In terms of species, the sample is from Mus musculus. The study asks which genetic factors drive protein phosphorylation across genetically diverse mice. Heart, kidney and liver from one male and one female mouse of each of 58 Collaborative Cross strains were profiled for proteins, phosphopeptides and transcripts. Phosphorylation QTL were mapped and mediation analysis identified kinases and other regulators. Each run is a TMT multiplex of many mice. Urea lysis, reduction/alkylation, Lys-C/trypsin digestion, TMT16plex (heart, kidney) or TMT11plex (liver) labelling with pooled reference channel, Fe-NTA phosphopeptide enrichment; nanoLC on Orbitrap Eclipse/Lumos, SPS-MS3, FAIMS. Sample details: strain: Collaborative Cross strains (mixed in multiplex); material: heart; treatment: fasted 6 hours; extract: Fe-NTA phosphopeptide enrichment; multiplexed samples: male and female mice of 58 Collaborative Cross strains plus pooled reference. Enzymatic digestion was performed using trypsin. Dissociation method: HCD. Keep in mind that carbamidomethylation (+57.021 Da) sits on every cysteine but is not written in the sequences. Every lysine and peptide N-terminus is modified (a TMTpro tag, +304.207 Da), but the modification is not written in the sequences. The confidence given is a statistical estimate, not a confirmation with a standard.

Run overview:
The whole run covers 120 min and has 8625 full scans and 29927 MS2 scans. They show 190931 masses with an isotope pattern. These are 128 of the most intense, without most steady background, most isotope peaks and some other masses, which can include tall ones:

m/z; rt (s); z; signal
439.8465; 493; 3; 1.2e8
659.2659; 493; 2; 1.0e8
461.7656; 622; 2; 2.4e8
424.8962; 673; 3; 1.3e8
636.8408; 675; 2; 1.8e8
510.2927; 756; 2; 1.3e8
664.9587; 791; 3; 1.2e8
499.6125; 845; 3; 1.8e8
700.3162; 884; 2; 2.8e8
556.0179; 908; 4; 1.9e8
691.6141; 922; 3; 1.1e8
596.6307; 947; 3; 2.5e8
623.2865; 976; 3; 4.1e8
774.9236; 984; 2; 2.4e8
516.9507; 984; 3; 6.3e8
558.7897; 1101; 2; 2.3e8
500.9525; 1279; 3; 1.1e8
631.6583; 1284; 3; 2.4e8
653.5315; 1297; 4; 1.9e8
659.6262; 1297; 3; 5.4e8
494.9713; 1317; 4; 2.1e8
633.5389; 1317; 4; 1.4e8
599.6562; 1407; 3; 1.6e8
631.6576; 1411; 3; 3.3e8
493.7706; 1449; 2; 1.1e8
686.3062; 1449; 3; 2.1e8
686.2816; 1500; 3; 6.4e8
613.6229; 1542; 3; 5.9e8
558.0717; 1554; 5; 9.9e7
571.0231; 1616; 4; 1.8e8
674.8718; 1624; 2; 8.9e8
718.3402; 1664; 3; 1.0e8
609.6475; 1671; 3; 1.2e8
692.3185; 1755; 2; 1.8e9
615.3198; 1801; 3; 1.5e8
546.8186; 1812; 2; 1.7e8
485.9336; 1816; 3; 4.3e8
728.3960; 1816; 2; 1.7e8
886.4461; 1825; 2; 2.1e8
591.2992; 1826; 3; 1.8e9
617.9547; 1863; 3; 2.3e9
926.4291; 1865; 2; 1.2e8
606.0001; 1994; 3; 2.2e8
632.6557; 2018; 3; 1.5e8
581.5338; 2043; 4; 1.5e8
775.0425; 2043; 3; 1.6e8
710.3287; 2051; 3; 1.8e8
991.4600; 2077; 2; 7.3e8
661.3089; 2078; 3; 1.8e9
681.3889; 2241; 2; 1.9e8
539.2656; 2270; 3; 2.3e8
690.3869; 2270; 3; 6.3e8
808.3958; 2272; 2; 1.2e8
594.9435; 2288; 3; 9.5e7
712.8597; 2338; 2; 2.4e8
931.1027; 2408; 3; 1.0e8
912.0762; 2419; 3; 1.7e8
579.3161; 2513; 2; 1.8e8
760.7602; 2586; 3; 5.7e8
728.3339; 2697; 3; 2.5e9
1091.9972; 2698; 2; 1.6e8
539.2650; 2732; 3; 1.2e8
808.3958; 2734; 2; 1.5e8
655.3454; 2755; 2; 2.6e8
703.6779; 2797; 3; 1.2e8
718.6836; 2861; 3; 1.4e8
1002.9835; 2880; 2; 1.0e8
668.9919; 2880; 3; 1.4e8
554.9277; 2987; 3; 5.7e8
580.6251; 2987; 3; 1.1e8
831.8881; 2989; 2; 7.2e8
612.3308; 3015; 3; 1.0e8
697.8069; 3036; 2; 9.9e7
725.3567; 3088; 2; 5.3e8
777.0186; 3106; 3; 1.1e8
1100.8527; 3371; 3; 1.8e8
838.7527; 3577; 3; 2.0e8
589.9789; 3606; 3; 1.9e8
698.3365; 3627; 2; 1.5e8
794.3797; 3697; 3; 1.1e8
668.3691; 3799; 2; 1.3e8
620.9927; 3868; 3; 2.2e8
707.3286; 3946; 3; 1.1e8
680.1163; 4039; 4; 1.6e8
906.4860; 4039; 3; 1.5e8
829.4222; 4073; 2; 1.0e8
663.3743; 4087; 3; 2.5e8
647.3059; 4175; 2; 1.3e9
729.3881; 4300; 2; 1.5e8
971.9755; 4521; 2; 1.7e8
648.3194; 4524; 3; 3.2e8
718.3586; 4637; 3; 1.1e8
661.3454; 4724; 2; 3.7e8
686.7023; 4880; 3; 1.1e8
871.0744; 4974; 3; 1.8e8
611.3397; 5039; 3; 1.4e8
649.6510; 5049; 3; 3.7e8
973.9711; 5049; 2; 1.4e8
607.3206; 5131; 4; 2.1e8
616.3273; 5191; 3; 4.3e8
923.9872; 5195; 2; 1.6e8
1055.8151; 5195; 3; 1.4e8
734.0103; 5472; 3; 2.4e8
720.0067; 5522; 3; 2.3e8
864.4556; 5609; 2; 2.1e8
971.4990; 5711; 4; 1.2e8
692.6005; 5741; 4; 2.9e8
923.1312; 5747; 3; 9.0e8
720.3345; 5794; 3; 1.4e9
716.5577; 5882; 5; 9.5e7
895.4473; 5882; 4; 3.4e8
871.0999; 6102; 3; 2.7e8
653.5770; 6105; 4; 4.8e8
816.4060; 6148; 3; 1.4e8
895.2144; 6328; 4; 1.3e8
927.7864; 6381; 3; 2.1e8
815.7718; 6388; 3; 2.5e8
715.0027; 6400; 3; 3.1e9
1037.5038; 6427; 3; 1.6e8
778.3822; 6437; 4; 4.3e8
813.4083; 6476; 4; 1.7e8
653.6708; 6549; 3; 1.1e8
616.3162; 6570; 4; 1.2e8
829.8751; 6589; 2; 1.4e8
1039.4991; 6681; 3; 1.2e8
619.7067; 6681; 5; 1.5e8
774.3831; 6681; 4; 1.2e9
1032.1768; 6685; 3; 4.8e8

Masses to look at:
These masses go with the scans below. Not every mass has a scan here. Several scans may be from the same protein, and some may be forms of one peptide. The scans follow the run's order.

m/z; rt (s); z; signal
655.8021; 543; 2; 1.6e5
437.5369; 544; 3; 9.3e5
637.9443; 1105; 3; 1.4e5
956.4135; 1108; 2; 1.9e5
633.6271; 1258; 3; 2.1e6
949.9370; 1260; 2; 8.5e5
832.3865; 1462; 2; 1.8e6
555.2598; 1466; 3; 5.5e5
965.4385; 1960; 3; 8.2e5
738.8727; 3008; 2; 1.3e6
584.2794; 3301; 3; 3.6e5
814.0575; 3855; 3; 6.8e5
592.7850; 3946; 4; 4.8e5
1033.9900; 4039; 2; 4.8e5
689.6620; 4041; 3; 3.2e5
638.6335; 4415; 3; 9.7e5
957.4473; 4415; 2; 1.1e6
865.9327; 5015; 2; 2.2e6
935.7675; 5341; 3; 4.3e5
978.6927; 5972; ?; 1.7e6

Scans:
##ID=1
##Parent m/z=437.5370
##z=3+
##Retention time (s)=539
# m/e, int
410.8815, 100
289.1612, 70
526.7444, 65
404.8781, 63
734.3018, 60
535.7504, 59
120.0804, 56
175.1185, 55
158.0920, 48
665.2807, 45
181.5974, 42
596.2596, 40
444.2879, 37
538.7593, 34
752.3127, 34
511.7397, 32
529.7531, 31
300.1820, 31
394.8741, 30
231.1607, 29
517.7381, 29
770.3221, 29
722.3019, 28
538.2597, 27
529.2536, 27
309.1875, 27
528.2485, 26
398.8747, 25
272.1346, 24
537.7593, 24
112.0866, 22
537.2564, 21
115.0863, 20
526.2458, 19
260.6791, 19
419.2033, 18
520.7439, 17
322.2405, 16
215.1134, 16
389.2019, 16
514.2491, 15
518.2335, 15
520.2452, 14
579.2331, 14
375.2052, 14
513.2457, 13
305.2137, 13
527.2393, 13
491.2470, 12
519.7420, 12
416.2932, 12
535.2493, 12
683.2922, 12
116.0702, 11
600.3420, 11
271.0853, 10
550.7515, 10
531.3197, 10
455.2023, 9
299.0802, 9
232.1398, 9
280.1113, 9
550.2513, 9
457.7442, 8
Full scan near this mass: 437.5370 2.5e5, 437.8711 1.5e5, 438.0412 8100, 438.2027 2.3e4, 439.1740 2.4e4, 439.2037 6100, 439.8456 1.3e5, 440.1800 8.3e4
Assignments: imm(R-NH3) (112.0866) | imm(F) (120.0804) | y1-NH3+ (158.0920) | y1+ (175.1185) | y2-NH3+ (215.1134) | b1++ (231.1607) | y2+ (232.1398) | y3-NH3+ (272.1346) | y3+ (289.1612) | whole tag (305.2137) | b3-H3PO4++ (309.1875) | b4-H3PO4++ (389.2019) | p-H3PO4+++ (404.8781) | y4-NH3+ (419.2033) | b6-H3PO4++ (491.2470) | b2-NH3+ (531.3197) | y5-NH3+ (579.2331) | y5+ (596.2596) | y6-H3PO4+ (665.2807) | y7-H3PO4+ (752.3127)
Leading candidate: RSS[Phospho]CFGGR
Match probability: 50%
Alternative assignments: RS[Phospho]SCFGGR (45%)
The peaks do not settle the modification site.
From: Natriuretic peptides A (Nppa, P05125)

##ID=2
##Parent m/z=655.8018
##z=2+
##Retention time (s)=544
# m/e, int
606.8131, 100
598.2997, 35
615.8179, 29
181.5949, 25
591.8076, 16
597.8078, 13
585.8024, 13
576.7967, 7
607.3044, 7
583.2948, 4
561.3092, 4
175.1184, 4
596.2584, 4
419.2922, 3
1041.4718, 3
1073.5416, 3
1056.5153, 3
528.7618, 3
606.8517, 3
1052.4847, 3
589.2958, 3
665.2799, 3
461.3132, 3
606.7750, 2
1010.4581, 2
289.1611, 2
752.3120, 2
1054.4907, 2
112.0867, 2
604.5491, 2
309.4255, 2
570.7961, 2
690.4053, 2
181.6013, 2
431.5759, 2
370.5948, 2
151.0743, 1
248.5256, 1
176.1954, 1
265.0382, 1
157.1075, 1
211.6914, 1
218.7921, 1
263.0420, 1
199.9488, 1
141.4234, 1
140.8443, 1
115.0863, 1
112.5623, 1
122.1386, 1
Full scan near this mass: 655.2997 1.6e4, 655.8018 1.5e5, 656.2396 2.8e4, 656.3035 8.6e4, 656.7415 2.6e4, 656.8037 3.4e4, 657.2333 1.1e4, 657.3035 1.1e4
Assignments: imm(R-NH3) (112.0867) | y1-H2O+ (157.1075) | y1+ (175.1184) | y3+ (289.1611) | b1+ (461.3132) | y5+ (596.2584) | p-H3PO4++ (606.8131) | y6-H3PO4+ (665.2799) | y7-H3PO4+ (752.3120)
Leading candidate: RSS[Phospho]CFGGR
Match probability: 30%
Alternative assignments: RS[Phospho]SCFGGR (10%)
The peaks do not settle the modification site.
From: Natriuretic peptides A (Nppa, P05125), if the peptide is right

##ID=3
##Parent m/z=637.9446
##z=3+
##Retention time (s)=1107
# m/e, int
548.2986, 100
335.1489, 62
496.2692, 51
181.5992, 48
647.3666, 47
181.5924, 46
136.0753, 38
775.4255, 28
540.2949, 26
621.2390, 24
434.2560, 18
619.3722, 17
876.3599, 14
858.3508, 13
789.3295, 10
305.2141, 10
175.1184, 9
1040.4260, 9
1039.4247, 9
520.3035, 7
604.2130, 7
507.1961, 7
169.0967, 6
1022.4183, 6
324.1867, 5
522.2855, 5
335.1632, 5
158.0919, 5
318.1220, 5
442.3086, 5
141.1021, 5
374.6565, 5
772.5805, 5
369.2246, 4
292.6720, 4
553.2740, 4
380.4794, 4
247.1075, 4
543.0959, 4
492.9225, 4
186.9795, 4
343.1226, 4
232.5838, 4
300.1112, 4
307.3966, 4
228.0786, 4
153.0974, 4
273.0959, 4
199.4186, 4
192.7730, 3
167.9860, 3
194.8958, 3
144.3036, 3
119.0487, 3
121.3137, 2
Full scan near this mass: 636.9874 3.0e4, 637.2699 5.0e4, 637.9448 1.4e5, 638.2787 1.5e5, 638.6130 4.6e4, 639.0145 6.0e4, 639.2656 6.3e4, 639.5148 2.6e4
Assignments: imm(Y) (136.0753) | y1-NH3+ (158.0919) | y1+ (175.1184) | whole tag (305.2141) | y2-NH3+ (318.1220) | y2+ (335.1489) | b1+ (434.2560) | y4+ (507.1961) | a2+ (520.3035) | b2+ (548.2986) | y5-NH3+ (604.2130) | a3+ (619.3722) | y5+ (621.2390) | b3+ (647.3666) | b4+ (775.4255) | y7-H3PO4+ (789.3295) | y8-H3PO4+ (876.3599) | y9-H3PO4+ (1039.4247) | y9-H3PO4+ iso1 (1040.4260)
Leading candidate: ENVQYSS[Phospho]VNGDCR
Match probability: 50%
Alternative assignments: ENVQYS[Phospho]SVNGDCR (45%)
The peaks do not settle the modification site.
From: Tumor-associated glycoprotein E4 (Pvr, Q60977)

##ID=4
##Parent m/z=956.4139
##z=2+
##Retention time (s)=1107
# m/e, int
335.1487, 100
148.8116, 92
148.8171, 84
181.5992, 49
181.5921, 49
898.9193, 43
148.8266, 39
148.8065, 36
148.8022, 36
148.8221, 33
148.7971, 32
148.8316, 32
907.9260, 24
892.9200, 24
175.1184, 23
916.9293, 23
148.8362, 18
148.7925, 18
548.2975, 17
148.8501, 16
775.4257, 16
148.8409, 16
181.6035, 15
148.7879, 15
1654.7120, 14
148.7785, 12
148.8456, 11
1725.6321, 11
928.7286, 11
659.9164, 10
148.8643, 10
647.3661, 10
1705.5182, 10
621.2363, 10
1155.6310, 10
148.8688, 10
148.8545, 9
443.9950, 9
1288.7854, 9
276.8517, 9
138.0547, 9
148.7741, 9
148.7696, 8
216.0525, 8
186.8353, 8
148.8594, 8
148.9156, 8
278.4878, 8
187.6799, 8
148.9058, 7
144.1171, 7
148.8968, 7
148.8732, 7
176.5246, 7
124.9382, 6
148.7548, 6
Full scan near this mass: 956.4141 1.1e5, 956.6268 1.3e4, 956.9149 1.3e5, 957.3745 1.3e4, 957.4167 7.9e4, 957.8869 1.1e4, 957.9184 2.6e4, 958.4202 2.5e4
Assignments: y1+ (175.1184) | y2+ (335.1487) | b2+ (548.2975) | y5+ (621.2363) | b3+ (647.3661) | b4+ (775.4257)
Leading candidate: ENVQYS[Phospho]SVNGDCR
Match probability: 60%
Alternative assignments: ENVQYSS[Phospho]VNGDCR (25%); ENVQY[Phospho]SSVNGDCR (15%)
The peaks do not settle the modification site.
From: Tumor-associated glycoprotein E4 (Pvr, Q60977)

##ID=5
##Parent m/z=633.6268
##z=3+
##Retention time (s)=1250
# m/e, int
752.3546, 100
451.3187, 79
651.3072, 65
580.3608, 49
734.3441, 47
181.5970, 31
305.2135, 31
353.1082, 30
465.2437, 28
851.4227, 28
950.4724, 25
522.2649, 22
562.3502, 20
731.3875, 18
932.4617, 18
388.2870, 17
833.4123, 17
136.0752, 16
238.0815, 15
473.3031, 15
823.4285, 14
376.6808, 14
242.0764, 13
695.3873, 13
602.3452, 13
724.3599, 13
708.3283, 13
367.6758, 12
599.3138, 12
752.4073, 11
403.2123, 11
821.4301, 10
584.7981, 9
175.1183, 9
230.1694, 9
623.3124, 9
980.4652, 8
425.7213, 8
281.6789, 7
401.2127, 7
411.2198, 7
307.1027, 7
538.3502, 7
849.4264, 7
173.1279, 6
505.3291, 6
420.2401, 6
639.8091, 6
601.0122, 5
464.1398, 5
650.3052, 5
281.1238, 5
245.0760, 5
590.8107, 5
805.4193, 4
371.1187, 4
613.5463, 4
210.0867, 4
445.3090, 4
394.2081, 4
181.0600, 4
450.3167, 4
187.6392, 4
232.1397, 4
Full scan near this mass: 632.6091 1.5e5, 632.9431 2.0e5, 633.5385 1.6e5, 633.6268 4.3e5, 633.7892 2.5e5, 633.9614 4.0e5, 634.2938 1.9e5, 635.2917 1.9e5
Assignments: int. DE (245.0760) | y2-H2O++ (281.6789) | whole tag (305.2135) | y5-H3PO4++ (411.2198) | y1+ (451.3187) | b1+ (465.2437) | b2+ (522.2649) | y2-H2O+ (562.3502) | y2+ (580.3608) | a3+ (623.3124) | b3+ (651.3072) | y3+ (695.3873) | a4+ (724.3599) | b4-H2O+ (734.3441) | b4+ (752.3546) | y4+ (752.4073) | y5-H3PO4+ (821.4301) | a5+ (823.4285) | b5-H2O+ (833.4123) | b5+ (851.4227) | y6-H3PO4+ (950.4724) | b6+ (980.4652)
Leading candidate: CGETVES[Phospho]GDEK
Match probability: 99%
Alternative assignments: none close
From: Lariat debranching enzyme (Dbr1, Q923B1)

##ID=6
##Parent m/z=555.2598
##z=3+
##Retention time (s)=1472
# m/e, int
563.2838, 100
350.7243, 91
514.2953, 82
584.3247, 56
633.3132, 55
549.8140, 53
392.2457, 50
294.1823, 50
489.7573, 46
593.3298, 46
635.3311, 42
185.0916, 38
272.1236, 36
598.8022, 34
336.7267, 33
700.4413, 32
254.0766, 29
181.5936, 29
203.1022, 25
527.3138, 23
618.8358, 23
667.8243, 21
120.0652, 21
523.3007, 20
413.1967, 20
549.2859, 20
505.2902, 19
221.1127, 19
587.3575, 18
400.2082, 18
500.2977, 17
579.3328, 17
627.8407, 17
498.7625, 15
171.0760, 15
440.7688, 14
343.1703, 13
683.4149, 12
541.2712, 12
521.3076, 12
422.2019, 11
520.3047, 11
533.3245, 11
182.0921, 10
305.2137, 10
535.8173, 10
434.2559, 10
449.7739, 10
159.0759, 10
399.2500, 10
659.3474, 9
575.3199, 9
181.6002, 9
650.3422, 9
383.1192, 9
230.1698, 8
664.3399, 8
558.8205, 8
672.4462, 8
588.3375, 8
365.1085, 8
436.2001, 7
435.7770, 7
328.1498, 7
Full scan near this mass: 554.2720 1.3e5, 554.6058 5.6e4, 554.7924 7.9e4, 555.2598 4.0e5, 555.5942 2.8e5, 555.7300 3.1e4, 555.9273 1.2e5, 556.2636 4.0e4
Assignments: y1+ (120.0652) | int. AS (159.0759) | y2-H2O+ (203.1022) | y2+ (221.1127) | b3-H3PO4++ (294.1823) | whole tag (305.2137) | int. PTE (328.1498) | b3++ (343.1703) | b4-H3PO4++ (350.7243) | b5-H3PO4++ (399.2500) | b6-H3PO4++ (449.7739) | b6-H2O++ (489.7573) | b6++ (498.7625) | b7-H3PO4++ (514.2953) | b8-H3PO4++ (549.8140) | b7++ (563.2838) | b3-H3PO4+ (587.3575) | b9-H3PO4++ (593.3298) | b8++ (598.8022) | b9-H2O++ (633.3132) | b4-H3PO4+ (700.4413)
Leading candidate: RGS[Phospho]LPTEASCTT
Match probability: 99%
Alternative assignments: none close
From: Isoform 2 of Synaptopodin (Synpo, Q8CC35-2) (or a close relative)

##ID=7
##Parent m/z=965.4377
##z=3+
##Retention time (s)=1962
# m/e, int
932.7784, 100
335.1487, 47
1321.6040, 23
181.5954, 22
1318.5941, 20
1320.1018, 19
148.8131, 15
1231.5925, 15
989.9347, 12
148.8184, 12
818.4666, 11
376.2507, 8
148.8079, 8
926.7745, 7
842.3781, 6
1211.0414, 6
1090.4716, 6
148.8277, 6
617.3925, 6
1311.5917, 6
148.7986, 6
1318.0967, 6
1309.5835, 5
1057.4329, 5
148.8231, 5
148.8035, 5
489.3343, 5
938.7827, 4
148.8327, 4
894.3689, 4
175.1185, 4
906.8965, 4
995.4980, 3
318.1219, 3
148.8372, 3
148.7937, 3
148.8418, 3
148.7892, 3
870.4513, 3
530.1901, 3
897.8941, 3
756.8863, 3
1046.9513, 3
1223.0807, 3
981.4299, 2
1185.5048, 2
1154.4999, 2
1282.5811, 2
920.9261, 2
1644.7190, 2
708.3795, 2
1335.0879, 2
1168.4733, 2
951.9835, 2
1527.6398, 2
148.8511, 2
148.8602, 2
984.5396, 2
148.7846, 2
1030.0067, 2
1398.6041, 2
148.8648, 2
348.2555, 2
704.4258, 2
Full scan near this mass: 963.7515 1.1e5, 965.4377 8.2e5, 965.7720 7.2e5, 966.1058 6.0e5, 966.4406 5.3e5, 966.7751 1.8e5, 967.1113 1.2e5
Assignments: y1+ (175.1185) | y2-NH3+ (318.1219) | y2+ (335.1487) | a1+ (348.2555) | b1+ (376.2507) | b2+ (489.3343) | b3+ (617.3925) | b4+ (704.4258) | b11-H3PO4++ (756.8863) | b5+ (818.4666) | y14++ (842.3781) | b13-H3PO4++ (870.4513) | y8+ (894.3689) | y15-H2O++ (897.8941) | y15++ (906.8965) | p-H3PO4+++ (932.7784) | b14-H3PO4++ (951.9835) | b7-H3PO4+ (984.5396) | y17-H3PO4++ (989.9347) | b15-H3PO4++ (995.4980) | y18-H3PO4++ (1046.9513) | y9+ (1057.4329) | y19-H3PO4++ (1090.4716) | y20-H3PO4++ (1154.4999) | y10-NH3+ (1168.4733) | y21-H3PO4++ (1211.0414) | b20-H3PO4++ (1231.5925) | y12+ (1398.6041) | y13+ (1527.6398)
Leading candidate: ALQSNPS[Phospho]ERENVQYSSVNGDCR
Match probability: 99%
Alternative assignments: none close
From: Tumor-associated glycoprotein E4 (Pvr, Q60977)

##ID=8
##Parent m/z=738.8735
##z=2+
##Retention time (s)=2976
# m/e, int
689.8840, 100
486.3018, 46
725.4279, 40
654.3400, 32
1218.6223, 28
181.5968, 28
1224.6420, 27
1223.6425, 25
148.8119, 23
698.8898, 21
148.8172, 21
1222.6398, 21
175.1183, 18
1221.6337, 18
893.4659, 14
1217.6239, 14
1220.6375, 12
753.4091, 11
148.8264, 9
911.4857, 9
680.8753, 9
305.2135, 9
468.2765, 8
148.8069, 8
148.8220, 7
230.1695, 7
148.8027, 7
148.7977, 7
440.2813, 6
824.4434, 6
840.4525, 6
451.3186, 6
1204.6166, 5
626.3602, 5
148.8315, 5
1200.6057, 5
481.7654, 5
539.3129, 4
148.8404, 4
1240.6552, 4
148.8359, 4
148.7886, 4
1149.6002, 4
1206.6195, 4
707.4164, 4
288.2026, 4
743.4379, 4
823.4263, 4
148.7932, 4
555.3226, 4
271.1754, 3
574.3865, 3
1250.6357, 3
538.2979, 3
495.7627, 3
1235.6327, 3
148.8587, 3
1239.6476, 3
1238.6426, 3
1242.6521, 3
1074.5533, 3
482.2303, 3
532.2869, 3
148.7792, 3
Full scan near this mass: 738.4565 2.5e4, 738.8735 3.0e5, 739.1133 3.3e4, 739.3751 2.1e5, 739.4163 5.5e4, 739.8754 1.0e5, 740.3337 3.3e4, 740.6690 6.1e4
Assignments: y1+ (175.1183) | y2-NH3+ (271.1754) | y2+ (288.2026) | whole tag (305.2135) | a1+ (440.2813) | b1+ (468.2765) | y4+ (486.3018) | b2+ (539.3129) | y5-H3PO4+ (555.3226) | y6-H3PO4+ (626.3602) | b3+ (654.3400) | p-H3PO4++ (689.8840) | y7-H3PO4+ (725.4279) | b4+ (753.4091) | b5+ (824.4434) | y8-H3PO4+ (840.4525) | b6-H3PO4+ (893.4659) | y9-H3PO4+ (911.4857)
Leading candidate: YADVAS[Phospho]PTLR
Match probability: 99%
Alternative assignments: none close
From: Neuron navigator 2 (Nav2, V9GXT3)

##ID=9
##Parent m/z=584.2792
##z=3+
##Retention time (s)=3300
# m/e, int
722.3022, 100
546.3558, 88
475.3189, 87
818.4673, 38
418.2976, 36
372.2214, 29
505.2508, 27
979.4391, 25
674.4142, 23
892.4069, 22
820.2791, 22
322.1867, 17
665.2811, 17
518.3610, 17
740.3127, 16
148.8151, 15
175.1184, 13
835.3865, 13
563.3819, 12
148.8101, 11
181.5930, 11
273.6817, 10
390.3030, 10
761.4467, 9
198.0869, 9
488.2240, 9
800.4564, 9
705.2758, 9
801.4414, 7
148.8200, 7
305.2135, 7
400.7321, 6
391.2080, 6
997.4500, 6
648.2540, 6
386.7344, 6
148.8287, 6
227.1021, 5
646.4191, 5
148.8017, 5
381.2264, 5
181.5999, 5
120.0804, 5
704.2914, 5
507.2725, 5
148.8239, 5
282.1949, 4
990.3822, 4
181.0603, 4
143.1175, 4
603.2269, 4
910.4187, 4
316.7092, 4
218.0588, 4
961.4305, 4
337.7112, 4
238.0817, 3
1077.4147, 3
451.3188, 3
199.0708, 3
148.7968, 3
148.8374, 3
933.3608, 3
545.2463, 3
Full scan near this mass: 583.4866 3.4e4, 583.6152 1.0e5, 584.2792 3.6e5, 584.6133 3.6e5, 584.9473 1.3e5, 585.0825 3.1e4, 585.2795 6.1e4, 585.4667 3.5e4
Assignments: imm(F) (120.0804) | y1+ (175.1184) | int. GC (218.0588) | whole tag (305.2135) | y2+ (322.1867) | a1+ (390.3030) | y3-H3PO4+ (391.2080) | b1+ (418.2976) | b2+ (475.3189) | y4-H3PO4+ (505.2508) | a3+ (518.3610) | b3+ (546.3558) | y4+ (603.2269) | a4+ (646.4191) | y5-H3PO4+ (665.2811) | b4+ (674.4142) | y6-H3PO4+ (722.3022) | b5+ (761.4467) | b6-H2O+ (800.4564) | b6-NH3+ (801.4414) | b6+ (818.4673) | y6+ (820.2791) | y7-H3PO4+ (835.3865) | y8-H3PO4+ (892.4069) | y7+ (933.3608) | y9-H3PO4+ (979.4391) | y8+ (990.3822) | y9+ (1077.4147)
Leading candidate: IGAQSGLGCNS[Phospho]FR
Match probability: 99%
Alternative assignments: none close
From: Natriuretic peptides A (Nppa, P05125)

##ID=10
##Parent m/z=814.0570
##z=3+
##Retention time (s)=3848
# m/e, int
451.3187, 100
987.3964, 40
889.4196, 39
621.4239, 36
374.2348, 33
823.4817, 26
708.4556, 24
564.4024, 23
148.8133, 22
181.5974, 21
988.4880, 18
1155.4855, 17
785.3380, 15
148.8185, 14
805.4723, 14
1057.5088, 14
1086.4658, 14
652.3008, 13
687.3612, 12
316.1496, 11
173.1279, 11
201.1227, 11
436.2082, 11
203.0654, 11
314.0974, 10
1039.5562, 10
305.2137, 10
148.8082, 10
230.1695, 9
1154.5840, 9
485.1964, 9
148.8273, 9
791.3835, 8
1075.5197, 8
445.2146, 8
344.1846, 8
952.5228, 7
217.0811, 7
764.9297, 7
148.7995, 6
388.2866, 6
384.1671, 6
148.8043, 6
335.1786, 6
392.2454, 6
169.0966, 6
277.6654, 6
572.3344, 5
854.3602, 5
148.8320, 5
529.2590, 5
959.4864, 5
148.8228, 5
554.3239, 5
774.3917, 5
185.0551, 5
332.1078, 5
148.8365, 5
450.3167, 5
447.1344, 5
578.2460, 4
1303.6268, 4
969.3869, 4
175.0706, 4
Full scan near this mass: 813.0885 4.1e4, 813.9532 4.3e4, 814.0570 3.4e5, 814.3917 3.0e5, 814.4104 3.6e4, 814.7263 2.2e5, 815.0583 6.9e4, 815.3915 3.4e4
Assignments: int. SL-CO (173.1279) | int. DS-CO (175.0706) | int. DS-H2O (185.0551) | int. SL (201.1227) | int. DS (203.0654) | int. TD (217.0811) | whole tag (305.2137) | int. DSE-H2O (314.0974) | int. SLD (316.1496) | int. DSE (332.1078) | int. DSED (447.1344) | y1+ (451.3187) | y2+ (564.4024) | b3-H3PO4+ (572.3344) | y3+ (621.4239) | b3-H2O+ (652.3008) | b4-H3PO4+ (687.3612) | y4+ (708.4556) | b5-H3PO4+ (774.3917) | b4+ (785.3380) | y5-H2O+ (805.4723) | y5+ (823.4817) | b5-H2O+ (854.3602) | b6-H3PO4+ (889.4196) | y6+ (952.5228) | b6-H2O+ (969.3869) | b6+ (987.3964) | b7-H3PO4+ (988.4880) | y7+ (1039.5562) | b8-H3PO4+ (1075.5197) | b7+ (1086.4658) | y8+ (1154.5840) | b8-H2O+ (1155.4855) | b10-H3PO4+ (1303.6268)
Leading candidate: S[Phospho]PTDSDVSLDSEDSGLK
Match probability: 90%
Alternative assignments: SPT[Phospho]DSDVSLDSEDSGLK (10%)
The peaks do not settle the modification site.
From: Isoform 2 of Synaptopodin (Synpo, Q8CC35-2) (or a close relative)

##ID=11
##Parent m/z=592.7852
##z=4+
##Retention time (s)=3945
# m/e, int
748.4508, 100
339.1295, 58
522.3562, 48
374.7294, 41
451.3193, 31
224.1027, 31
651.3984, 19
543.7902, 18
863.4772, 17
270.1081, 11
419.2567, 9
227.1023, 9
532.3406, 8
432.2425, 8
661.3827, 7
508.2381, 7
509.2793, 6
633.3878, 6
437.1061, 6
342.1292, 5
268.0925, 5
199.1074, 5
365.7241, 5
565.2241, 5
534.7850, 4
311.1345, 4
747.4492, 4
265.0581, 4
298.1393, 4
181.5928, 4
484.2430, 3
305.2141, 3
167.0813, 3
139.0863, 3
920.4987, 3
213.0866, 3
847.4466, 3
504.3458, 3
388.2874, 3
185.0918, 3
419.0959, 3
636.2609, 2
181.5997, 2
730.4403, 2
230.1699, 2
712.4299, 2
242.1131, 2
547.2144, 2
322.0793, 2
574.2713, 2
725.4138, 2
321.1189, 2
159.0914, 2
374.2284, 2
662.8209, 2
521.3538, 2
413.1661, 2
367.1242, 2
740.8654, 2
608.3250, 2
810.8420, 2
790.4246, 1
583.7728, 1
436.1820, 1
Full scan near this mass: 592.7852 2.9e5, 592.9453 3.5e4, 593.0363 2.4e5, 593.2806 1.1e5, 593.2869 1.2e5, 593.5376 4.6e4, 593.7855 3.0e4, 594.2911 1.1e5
Assignments: -
Leading candidate: unidentified

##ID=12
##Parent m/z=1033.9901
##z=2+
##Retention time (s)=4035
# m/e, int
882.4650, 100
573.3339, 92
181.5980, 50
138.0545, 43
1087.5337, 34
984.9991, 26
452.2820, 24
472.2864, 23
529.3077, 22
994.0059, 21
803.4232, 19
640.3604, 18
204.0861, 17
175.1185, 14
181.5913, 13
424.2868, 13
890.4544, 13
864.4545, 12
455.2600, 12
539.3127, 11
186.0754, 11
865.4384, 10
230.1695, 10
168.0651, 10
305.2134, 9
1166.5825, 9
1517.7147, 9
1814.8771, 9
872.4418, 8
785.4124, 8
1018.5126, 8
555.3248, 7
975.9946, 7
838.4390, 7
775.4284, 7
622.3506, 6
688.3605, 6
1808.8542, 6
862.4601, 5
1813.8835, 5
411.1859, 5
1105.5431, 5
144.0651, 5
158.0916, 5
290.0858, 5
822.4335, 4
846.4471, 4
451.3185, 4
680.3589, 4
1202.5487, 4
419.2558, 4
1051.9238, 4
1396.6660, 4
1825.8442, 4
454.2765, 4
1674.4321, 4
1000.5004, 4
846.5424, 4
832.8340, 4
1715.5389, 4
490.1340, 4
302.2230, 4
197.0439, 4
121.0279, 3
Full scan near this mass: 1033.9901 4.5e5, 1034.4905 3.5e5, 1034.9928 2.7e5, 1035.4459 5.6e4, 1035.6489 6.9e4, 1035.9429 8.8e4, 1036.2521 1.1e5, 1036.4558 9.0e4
Assignments: y1-NH3+ (158.0916) | y1+ (175.1185) | whole tag (305.2134) | int. PPDT (411.1859) | a1+ (424.2868) | b1+ (452.2820) | y4-H2O+ (454.2765) | y4-NH3+ (455.2600) | y4+ (472.2864) | b2+ (539.3127) | y5-H2O+ (555.3248) | y5+ (573.3339) | b3-H2O+ (622.3506) | b3+ (640.3604) | y6+ (688.3605) | a4+ (775.4284) | y7+ (785.4124) | b4+ (803.4232) | a5+ (862.4601) | y8-H2O+ (864.4545) | y8-NH3+ (865.4384) | b5-H2O+ (872.4418) | y8+ (882.4650) | b5+ (890.4544) | p-H3PO4++ (984.9991) | b6-H2O+ (1000.5004) | b6+ (1018.5126) | b7-H3PO4+ (1087.5337) | y11-H3PO4+ (1166.5825) | b10-H3PO4+ (1396.6660) | y14-H3PO4+ (1517.7147)
Leading candidate: FSTYSQS[Phospho]PPDTPSLR
Match probability: 99%
Alternative assignments: none close
From: Rho family-interacting cell polarization regulator 1 (Ripor1, Q68FE6)

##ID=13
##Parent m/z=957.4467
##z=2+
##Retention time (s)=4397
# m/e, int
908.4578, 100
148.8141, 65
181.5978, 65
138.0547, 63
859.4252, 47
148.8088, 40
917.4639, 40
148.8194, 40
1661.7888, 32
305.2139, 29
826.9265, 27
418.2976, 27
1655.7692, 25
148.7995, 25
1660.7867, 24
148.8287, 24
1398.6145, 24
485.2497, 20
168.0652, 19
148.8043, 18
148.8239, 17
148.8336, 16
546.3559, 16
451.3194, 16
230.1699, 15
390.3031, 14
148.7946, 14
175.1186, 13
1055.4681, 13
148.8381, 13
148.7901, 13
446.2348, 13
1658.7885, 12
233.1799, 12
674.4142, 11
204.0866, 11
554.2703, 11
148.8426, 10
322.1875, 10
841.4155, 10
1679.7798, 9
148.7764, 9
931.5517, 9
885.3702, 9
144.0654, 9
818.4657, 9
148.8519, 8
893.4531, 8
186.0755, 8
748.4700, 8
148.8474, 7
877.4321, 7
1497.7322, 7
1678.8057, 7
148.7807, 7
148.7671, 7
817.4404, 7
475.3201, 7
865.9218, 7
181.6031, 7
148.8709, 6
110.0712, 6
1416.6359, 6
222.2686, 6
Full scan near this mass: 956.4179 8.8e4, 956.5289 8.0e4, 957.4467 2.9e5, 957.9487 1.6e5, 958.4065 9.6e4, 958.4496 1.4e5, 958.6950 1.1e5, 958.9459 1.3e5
Compared with scan 9, the neutral mass is about 163.06 Da heavier. Shared peaks include scan 9's b1+, b2+, b3+, b4+ and b6+. Shifted by that mass: scan 9's y2+ to 485.2497 (y3+ here).
Assignments: whole tag (305.2139) | a1+ (390.3031) | b1+ (418.2976) | b2+ (475.3201) | y3+ (485.2497) | b3+ (546.3559) | y4-H3PO4+ (554.2703) | b4+ (674.4142) | b6+ (818.4657) | y7-H3PO4+ (885.3702) | p-H3PO4++ (908.4578) | b7+ (931.5517) | y9-H3PO4+ (1055.4681) | y13-H3PO4+ (1398.6145)
Leading candidate: IGAQSGLGCNS[Phospho]FRY
Match probability: 99%
Alternative assignments: none close
From: Natriuretic peptides A (Nppa, P05125)

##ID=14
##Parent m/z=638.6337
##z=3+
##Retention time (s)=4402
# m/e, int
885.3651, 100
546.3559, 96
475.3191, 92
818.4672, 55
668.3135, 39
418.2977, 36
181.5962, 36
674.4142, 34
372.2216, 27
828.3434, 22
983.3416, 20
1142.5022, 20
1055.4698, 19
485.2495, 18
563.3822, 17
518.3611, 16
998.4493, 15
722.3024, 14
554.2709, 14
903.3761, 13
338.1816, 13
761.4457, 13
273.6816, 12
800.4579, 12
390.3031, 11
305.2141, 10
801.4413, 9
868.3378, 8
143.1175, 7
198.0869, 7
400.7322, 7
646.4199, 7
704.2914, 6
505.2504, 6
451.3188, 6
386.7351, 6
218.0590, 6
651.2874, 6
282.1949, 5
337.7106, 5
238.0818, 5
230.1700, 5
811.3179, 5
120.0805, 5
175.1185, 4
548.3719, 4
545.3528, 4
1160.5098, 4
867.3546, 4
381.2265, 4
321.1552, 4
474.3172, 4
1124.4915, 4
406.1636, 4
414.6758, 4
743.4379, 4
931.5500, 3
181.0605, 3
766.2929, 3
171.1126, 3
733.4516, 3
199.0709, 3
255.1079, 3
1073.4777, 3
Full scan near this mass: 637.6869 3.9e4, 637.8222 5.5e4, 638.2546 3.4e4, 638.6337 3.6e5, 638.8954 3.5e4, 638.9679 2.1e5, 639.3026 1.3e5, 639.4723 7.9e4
The same neutral mass as scan 13, at another charge and at about the same time. The peaks in common include that scan's b1+, b2+, b3+, b4+, b6+, b7+ and y3+.
Assignments: imm(F) (120.0805) | int. GL-CO (143.1175) | int. GL (171.1126) | int. GC (218.0590) | whole tag (305.2141) | y2-NH3+ (321.1552) | y2+ (338.1816) | a1+ (390.3031) | y6-H3PO4++ (414.6758) | b1+ (418.2977) | b2+ (475.3191) | y3+ (485.2495) | a3+ (518.3611) | b3+ (546.3559) | y4-H3PO4+ (554.2709) | a4+ (646.4199) | y5-H3PO4+ (668.3135) | b4+ (674.4142) | a5+ (733.4516) | b5-H2O+ (743.4379) | b5+ (761.4457) | y5+ (766.2929) | b6-H2O+ (800.4579) | b6-NH3+ (801.4413) | b6+ (818.4672) | y6-H3PO4+ (828.3434) | y7-H3PO4+ (885.3651) | b7+ (931.5500) | y7+ (983.3416) | y8-H3PO4+ (998.4493) | y9-H3PO4+ (1055.4698) | y10-H3PO4+ (1142.5022)
Leading candidate: IGAQSGLGCNS[Phospho]FRY
Match probability: 99%
Alternative assignments: none close
From: Natriuretic peptides A (Nppa, P05125)

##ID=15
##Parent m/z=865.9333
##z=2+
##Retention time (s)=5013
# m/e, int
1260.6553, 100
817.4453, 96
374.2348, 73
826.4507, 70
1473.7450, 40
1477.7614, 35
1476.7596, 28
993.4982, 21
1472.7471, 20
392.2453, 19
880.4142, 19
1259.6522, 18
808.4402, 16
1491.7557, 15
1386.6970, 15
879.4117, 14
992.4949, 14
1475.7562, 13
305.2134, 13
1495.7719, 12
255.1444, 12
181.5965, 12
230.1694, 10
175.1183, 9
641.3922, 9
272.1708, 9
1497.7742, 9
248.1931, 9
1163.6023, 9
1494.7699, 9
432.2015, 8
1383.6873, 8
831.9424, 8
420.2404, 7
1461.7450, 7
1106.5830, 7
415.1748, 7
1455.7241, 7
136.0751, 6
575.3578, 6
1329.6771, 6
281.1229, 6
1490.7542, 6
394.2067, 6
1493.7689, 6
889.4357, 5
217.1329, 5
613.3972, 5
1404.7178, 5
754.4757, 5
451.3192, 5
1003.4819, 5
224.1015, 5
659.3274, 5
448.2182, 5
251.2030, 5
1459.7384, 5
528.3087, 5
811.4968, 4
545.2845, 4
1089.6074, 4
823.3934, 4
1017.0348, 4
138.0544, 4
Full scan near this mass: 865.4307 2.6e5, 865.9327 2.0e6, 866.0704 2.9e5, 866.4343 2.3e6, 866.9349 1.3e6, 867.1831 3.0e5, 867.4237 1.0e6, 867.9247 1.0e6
Assignments: imm(Y) (136.0751) | y1+ (175.1183) | y2-NH3+ (255.1444) | y2+ (272.1708) | whole tag (305.2134) | y3-NH3+ (415.1748) | y3+ (432.2015) | b3-H3PO4+ (528.3087) | y4+ (545.2845) | b4-H3PO4+ (641.3922) | y5+ (659.3274) | b5-H3PO4+ (754.4757) | b6-H3PO4+ (811.4968) | y7+ (879.4117) | y8+ (992.4949) | y11+ (1259.6522)
Leading candidate: S[Phospho]PGILGYNICPR
Match probability: 90%
Alternative assignments: none close
From: Isoform 2 of Synaptopodin (Synpo, Q8CC35-2) (or a close relative)

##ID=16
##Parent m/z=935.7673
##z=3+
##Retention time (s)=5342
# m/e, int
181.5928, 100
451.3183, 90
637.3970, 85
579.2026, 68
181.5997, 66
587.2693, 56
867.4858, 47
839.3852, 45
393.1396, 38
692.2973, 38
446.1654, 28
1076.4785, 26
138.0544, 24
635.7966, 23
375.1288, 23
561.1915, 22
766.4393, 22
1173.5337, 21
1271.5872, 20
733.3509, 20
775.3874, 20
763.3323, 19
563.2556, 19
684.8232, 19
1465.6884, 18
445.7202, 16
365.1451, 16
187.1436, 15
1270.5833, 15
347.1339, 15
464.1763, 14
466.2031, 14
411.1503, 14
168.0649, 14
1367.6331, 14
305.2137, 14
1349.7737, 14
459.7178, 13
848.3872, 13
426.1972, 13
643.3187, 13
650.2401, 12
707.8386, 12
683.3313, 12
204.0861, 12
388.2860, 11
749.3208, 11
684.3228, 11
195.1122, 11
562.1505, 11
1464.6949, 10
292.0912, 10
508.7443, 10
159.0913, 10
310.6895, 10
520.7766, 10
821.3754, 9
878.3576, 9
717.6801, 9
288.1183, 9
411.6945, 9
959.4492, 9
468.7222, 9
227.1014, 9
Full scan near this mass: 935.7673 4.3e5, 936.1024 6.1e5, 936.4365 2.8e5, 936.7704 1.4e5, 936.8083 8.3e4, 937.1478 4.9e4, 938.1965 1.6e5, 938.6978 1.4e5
Assignments: imm(W) (159.0913) | whole tag (305.2137) | y10++ (587.2693) | y11++ (635.7966) | b4+ (683.3313) | y12++ (684.3228) | b6-H3PO4+ (839.3852) | y7+ (848.3872) | y9+ (1076.4785) | y10+ (1173.5337) | y11+ (1270.5833) | y11+ iso1 (1271.5872) | y12+ (1367.6331) | y13+ (1464.6949) | y13+ iso1 (1465.6884)
Leading candidate: GSSM[Oxidation]SS[Phospho]PPPLPPPPPMSPSWSER
Match probability: 55%
Alternative assignments: GSSM[Oxidation]S[Phospho]SPPPLPPPPPMSPSWSER (30%)
The peaks do not settle the modification site.
From: Isoform 2 of Synaptopodin (Synpo, Q8CC35-2) (or a close relative)

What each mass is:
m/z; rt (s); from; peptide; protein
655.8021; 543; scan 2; RSS[Phospho]CFGGR (only a guess); Nppa, if the peptide is right
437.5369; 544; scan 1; RSS[Phospho]CFGGR (site uncertain); Nppa
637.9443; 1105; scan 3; ENVQYSS[Phospho]VNGDCR (site uncertain); Pvr
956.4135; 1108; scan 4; ENVQYS[Phospho]SVNGDCR (site uncertain); Pvr
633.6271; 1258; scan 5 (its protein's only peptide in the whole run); CGETVES[Phospho]GDEK; Dbr1 (rests on one peptide)
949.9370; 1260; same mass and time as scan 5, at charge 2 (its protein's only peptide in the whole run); CGETVES[Phospho]GDEK; Dbr1 (rests on one peptide)
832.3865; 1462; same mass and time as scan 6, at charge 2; RGS[Phospho]LPTEASCTT; Synpo (or a close relative)
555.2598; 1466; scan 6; RGS[Phospho]LPTEASCTT; Synpo (or a close relative)
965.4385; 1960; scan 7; ALQSNPS[Phospho]ERENVQYSSVNGDCR; Pvr
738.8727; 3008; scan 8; YADVAS[Phospho]PTLR; Nav2
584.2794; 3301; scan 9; IGAQSGLGCNS[Phospho]FR; Nppa
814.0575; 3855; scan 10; S[Phospho]PTDSDVSLDSEDSGLK (site uncertain); Synpo (or a close relative)
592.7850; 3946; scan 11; unassigned; -
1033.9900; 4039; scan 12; FSTYSQS[Phospho]PPDTPSLR; Ripor1
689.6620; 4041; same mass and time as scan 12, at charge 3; FSTYSQS[Phospho]PPDTPSLR; Ripor1
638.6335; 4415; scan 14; IGAQSGLGCNS[Phospho]FRY; Nppa
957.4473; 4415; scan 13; IGAQSGLGCNS[Phospho]FRY; Nppa
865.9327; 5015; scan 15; S[Phospho]PGILGYNICPR; Synpo (or a close relative)
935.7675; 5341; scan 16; GSSM[Oxidation]SS[Phospho]PPPLPPPPPMSPSWSER (site uncertain); Synpo (or a close relative)
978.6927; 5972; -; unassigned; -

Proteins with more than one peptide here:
- Scans 1, 9, 13 and 14: 3 peptides of Natriuretic peptides A (Nppa, P05125). These scans cover residues 126-133 and 137-150 of its 152 residues. Scan 2 may belong here too.
- Scans 3, 4 and 7: 2 peptides of Tumor-associated glycoprotein E4 (Pvr, Q60977). These scans cover residues 385-406 of its 415 residues.
- Scans 6, 10, 15 and 16: 4 peptides of Isoform 2 of Synaptopodin (Synpo, Q8CC35-2). These scans cover residues 718-740, 852-880 and 890-901 of its 901 residues. Each could also come from a close relative.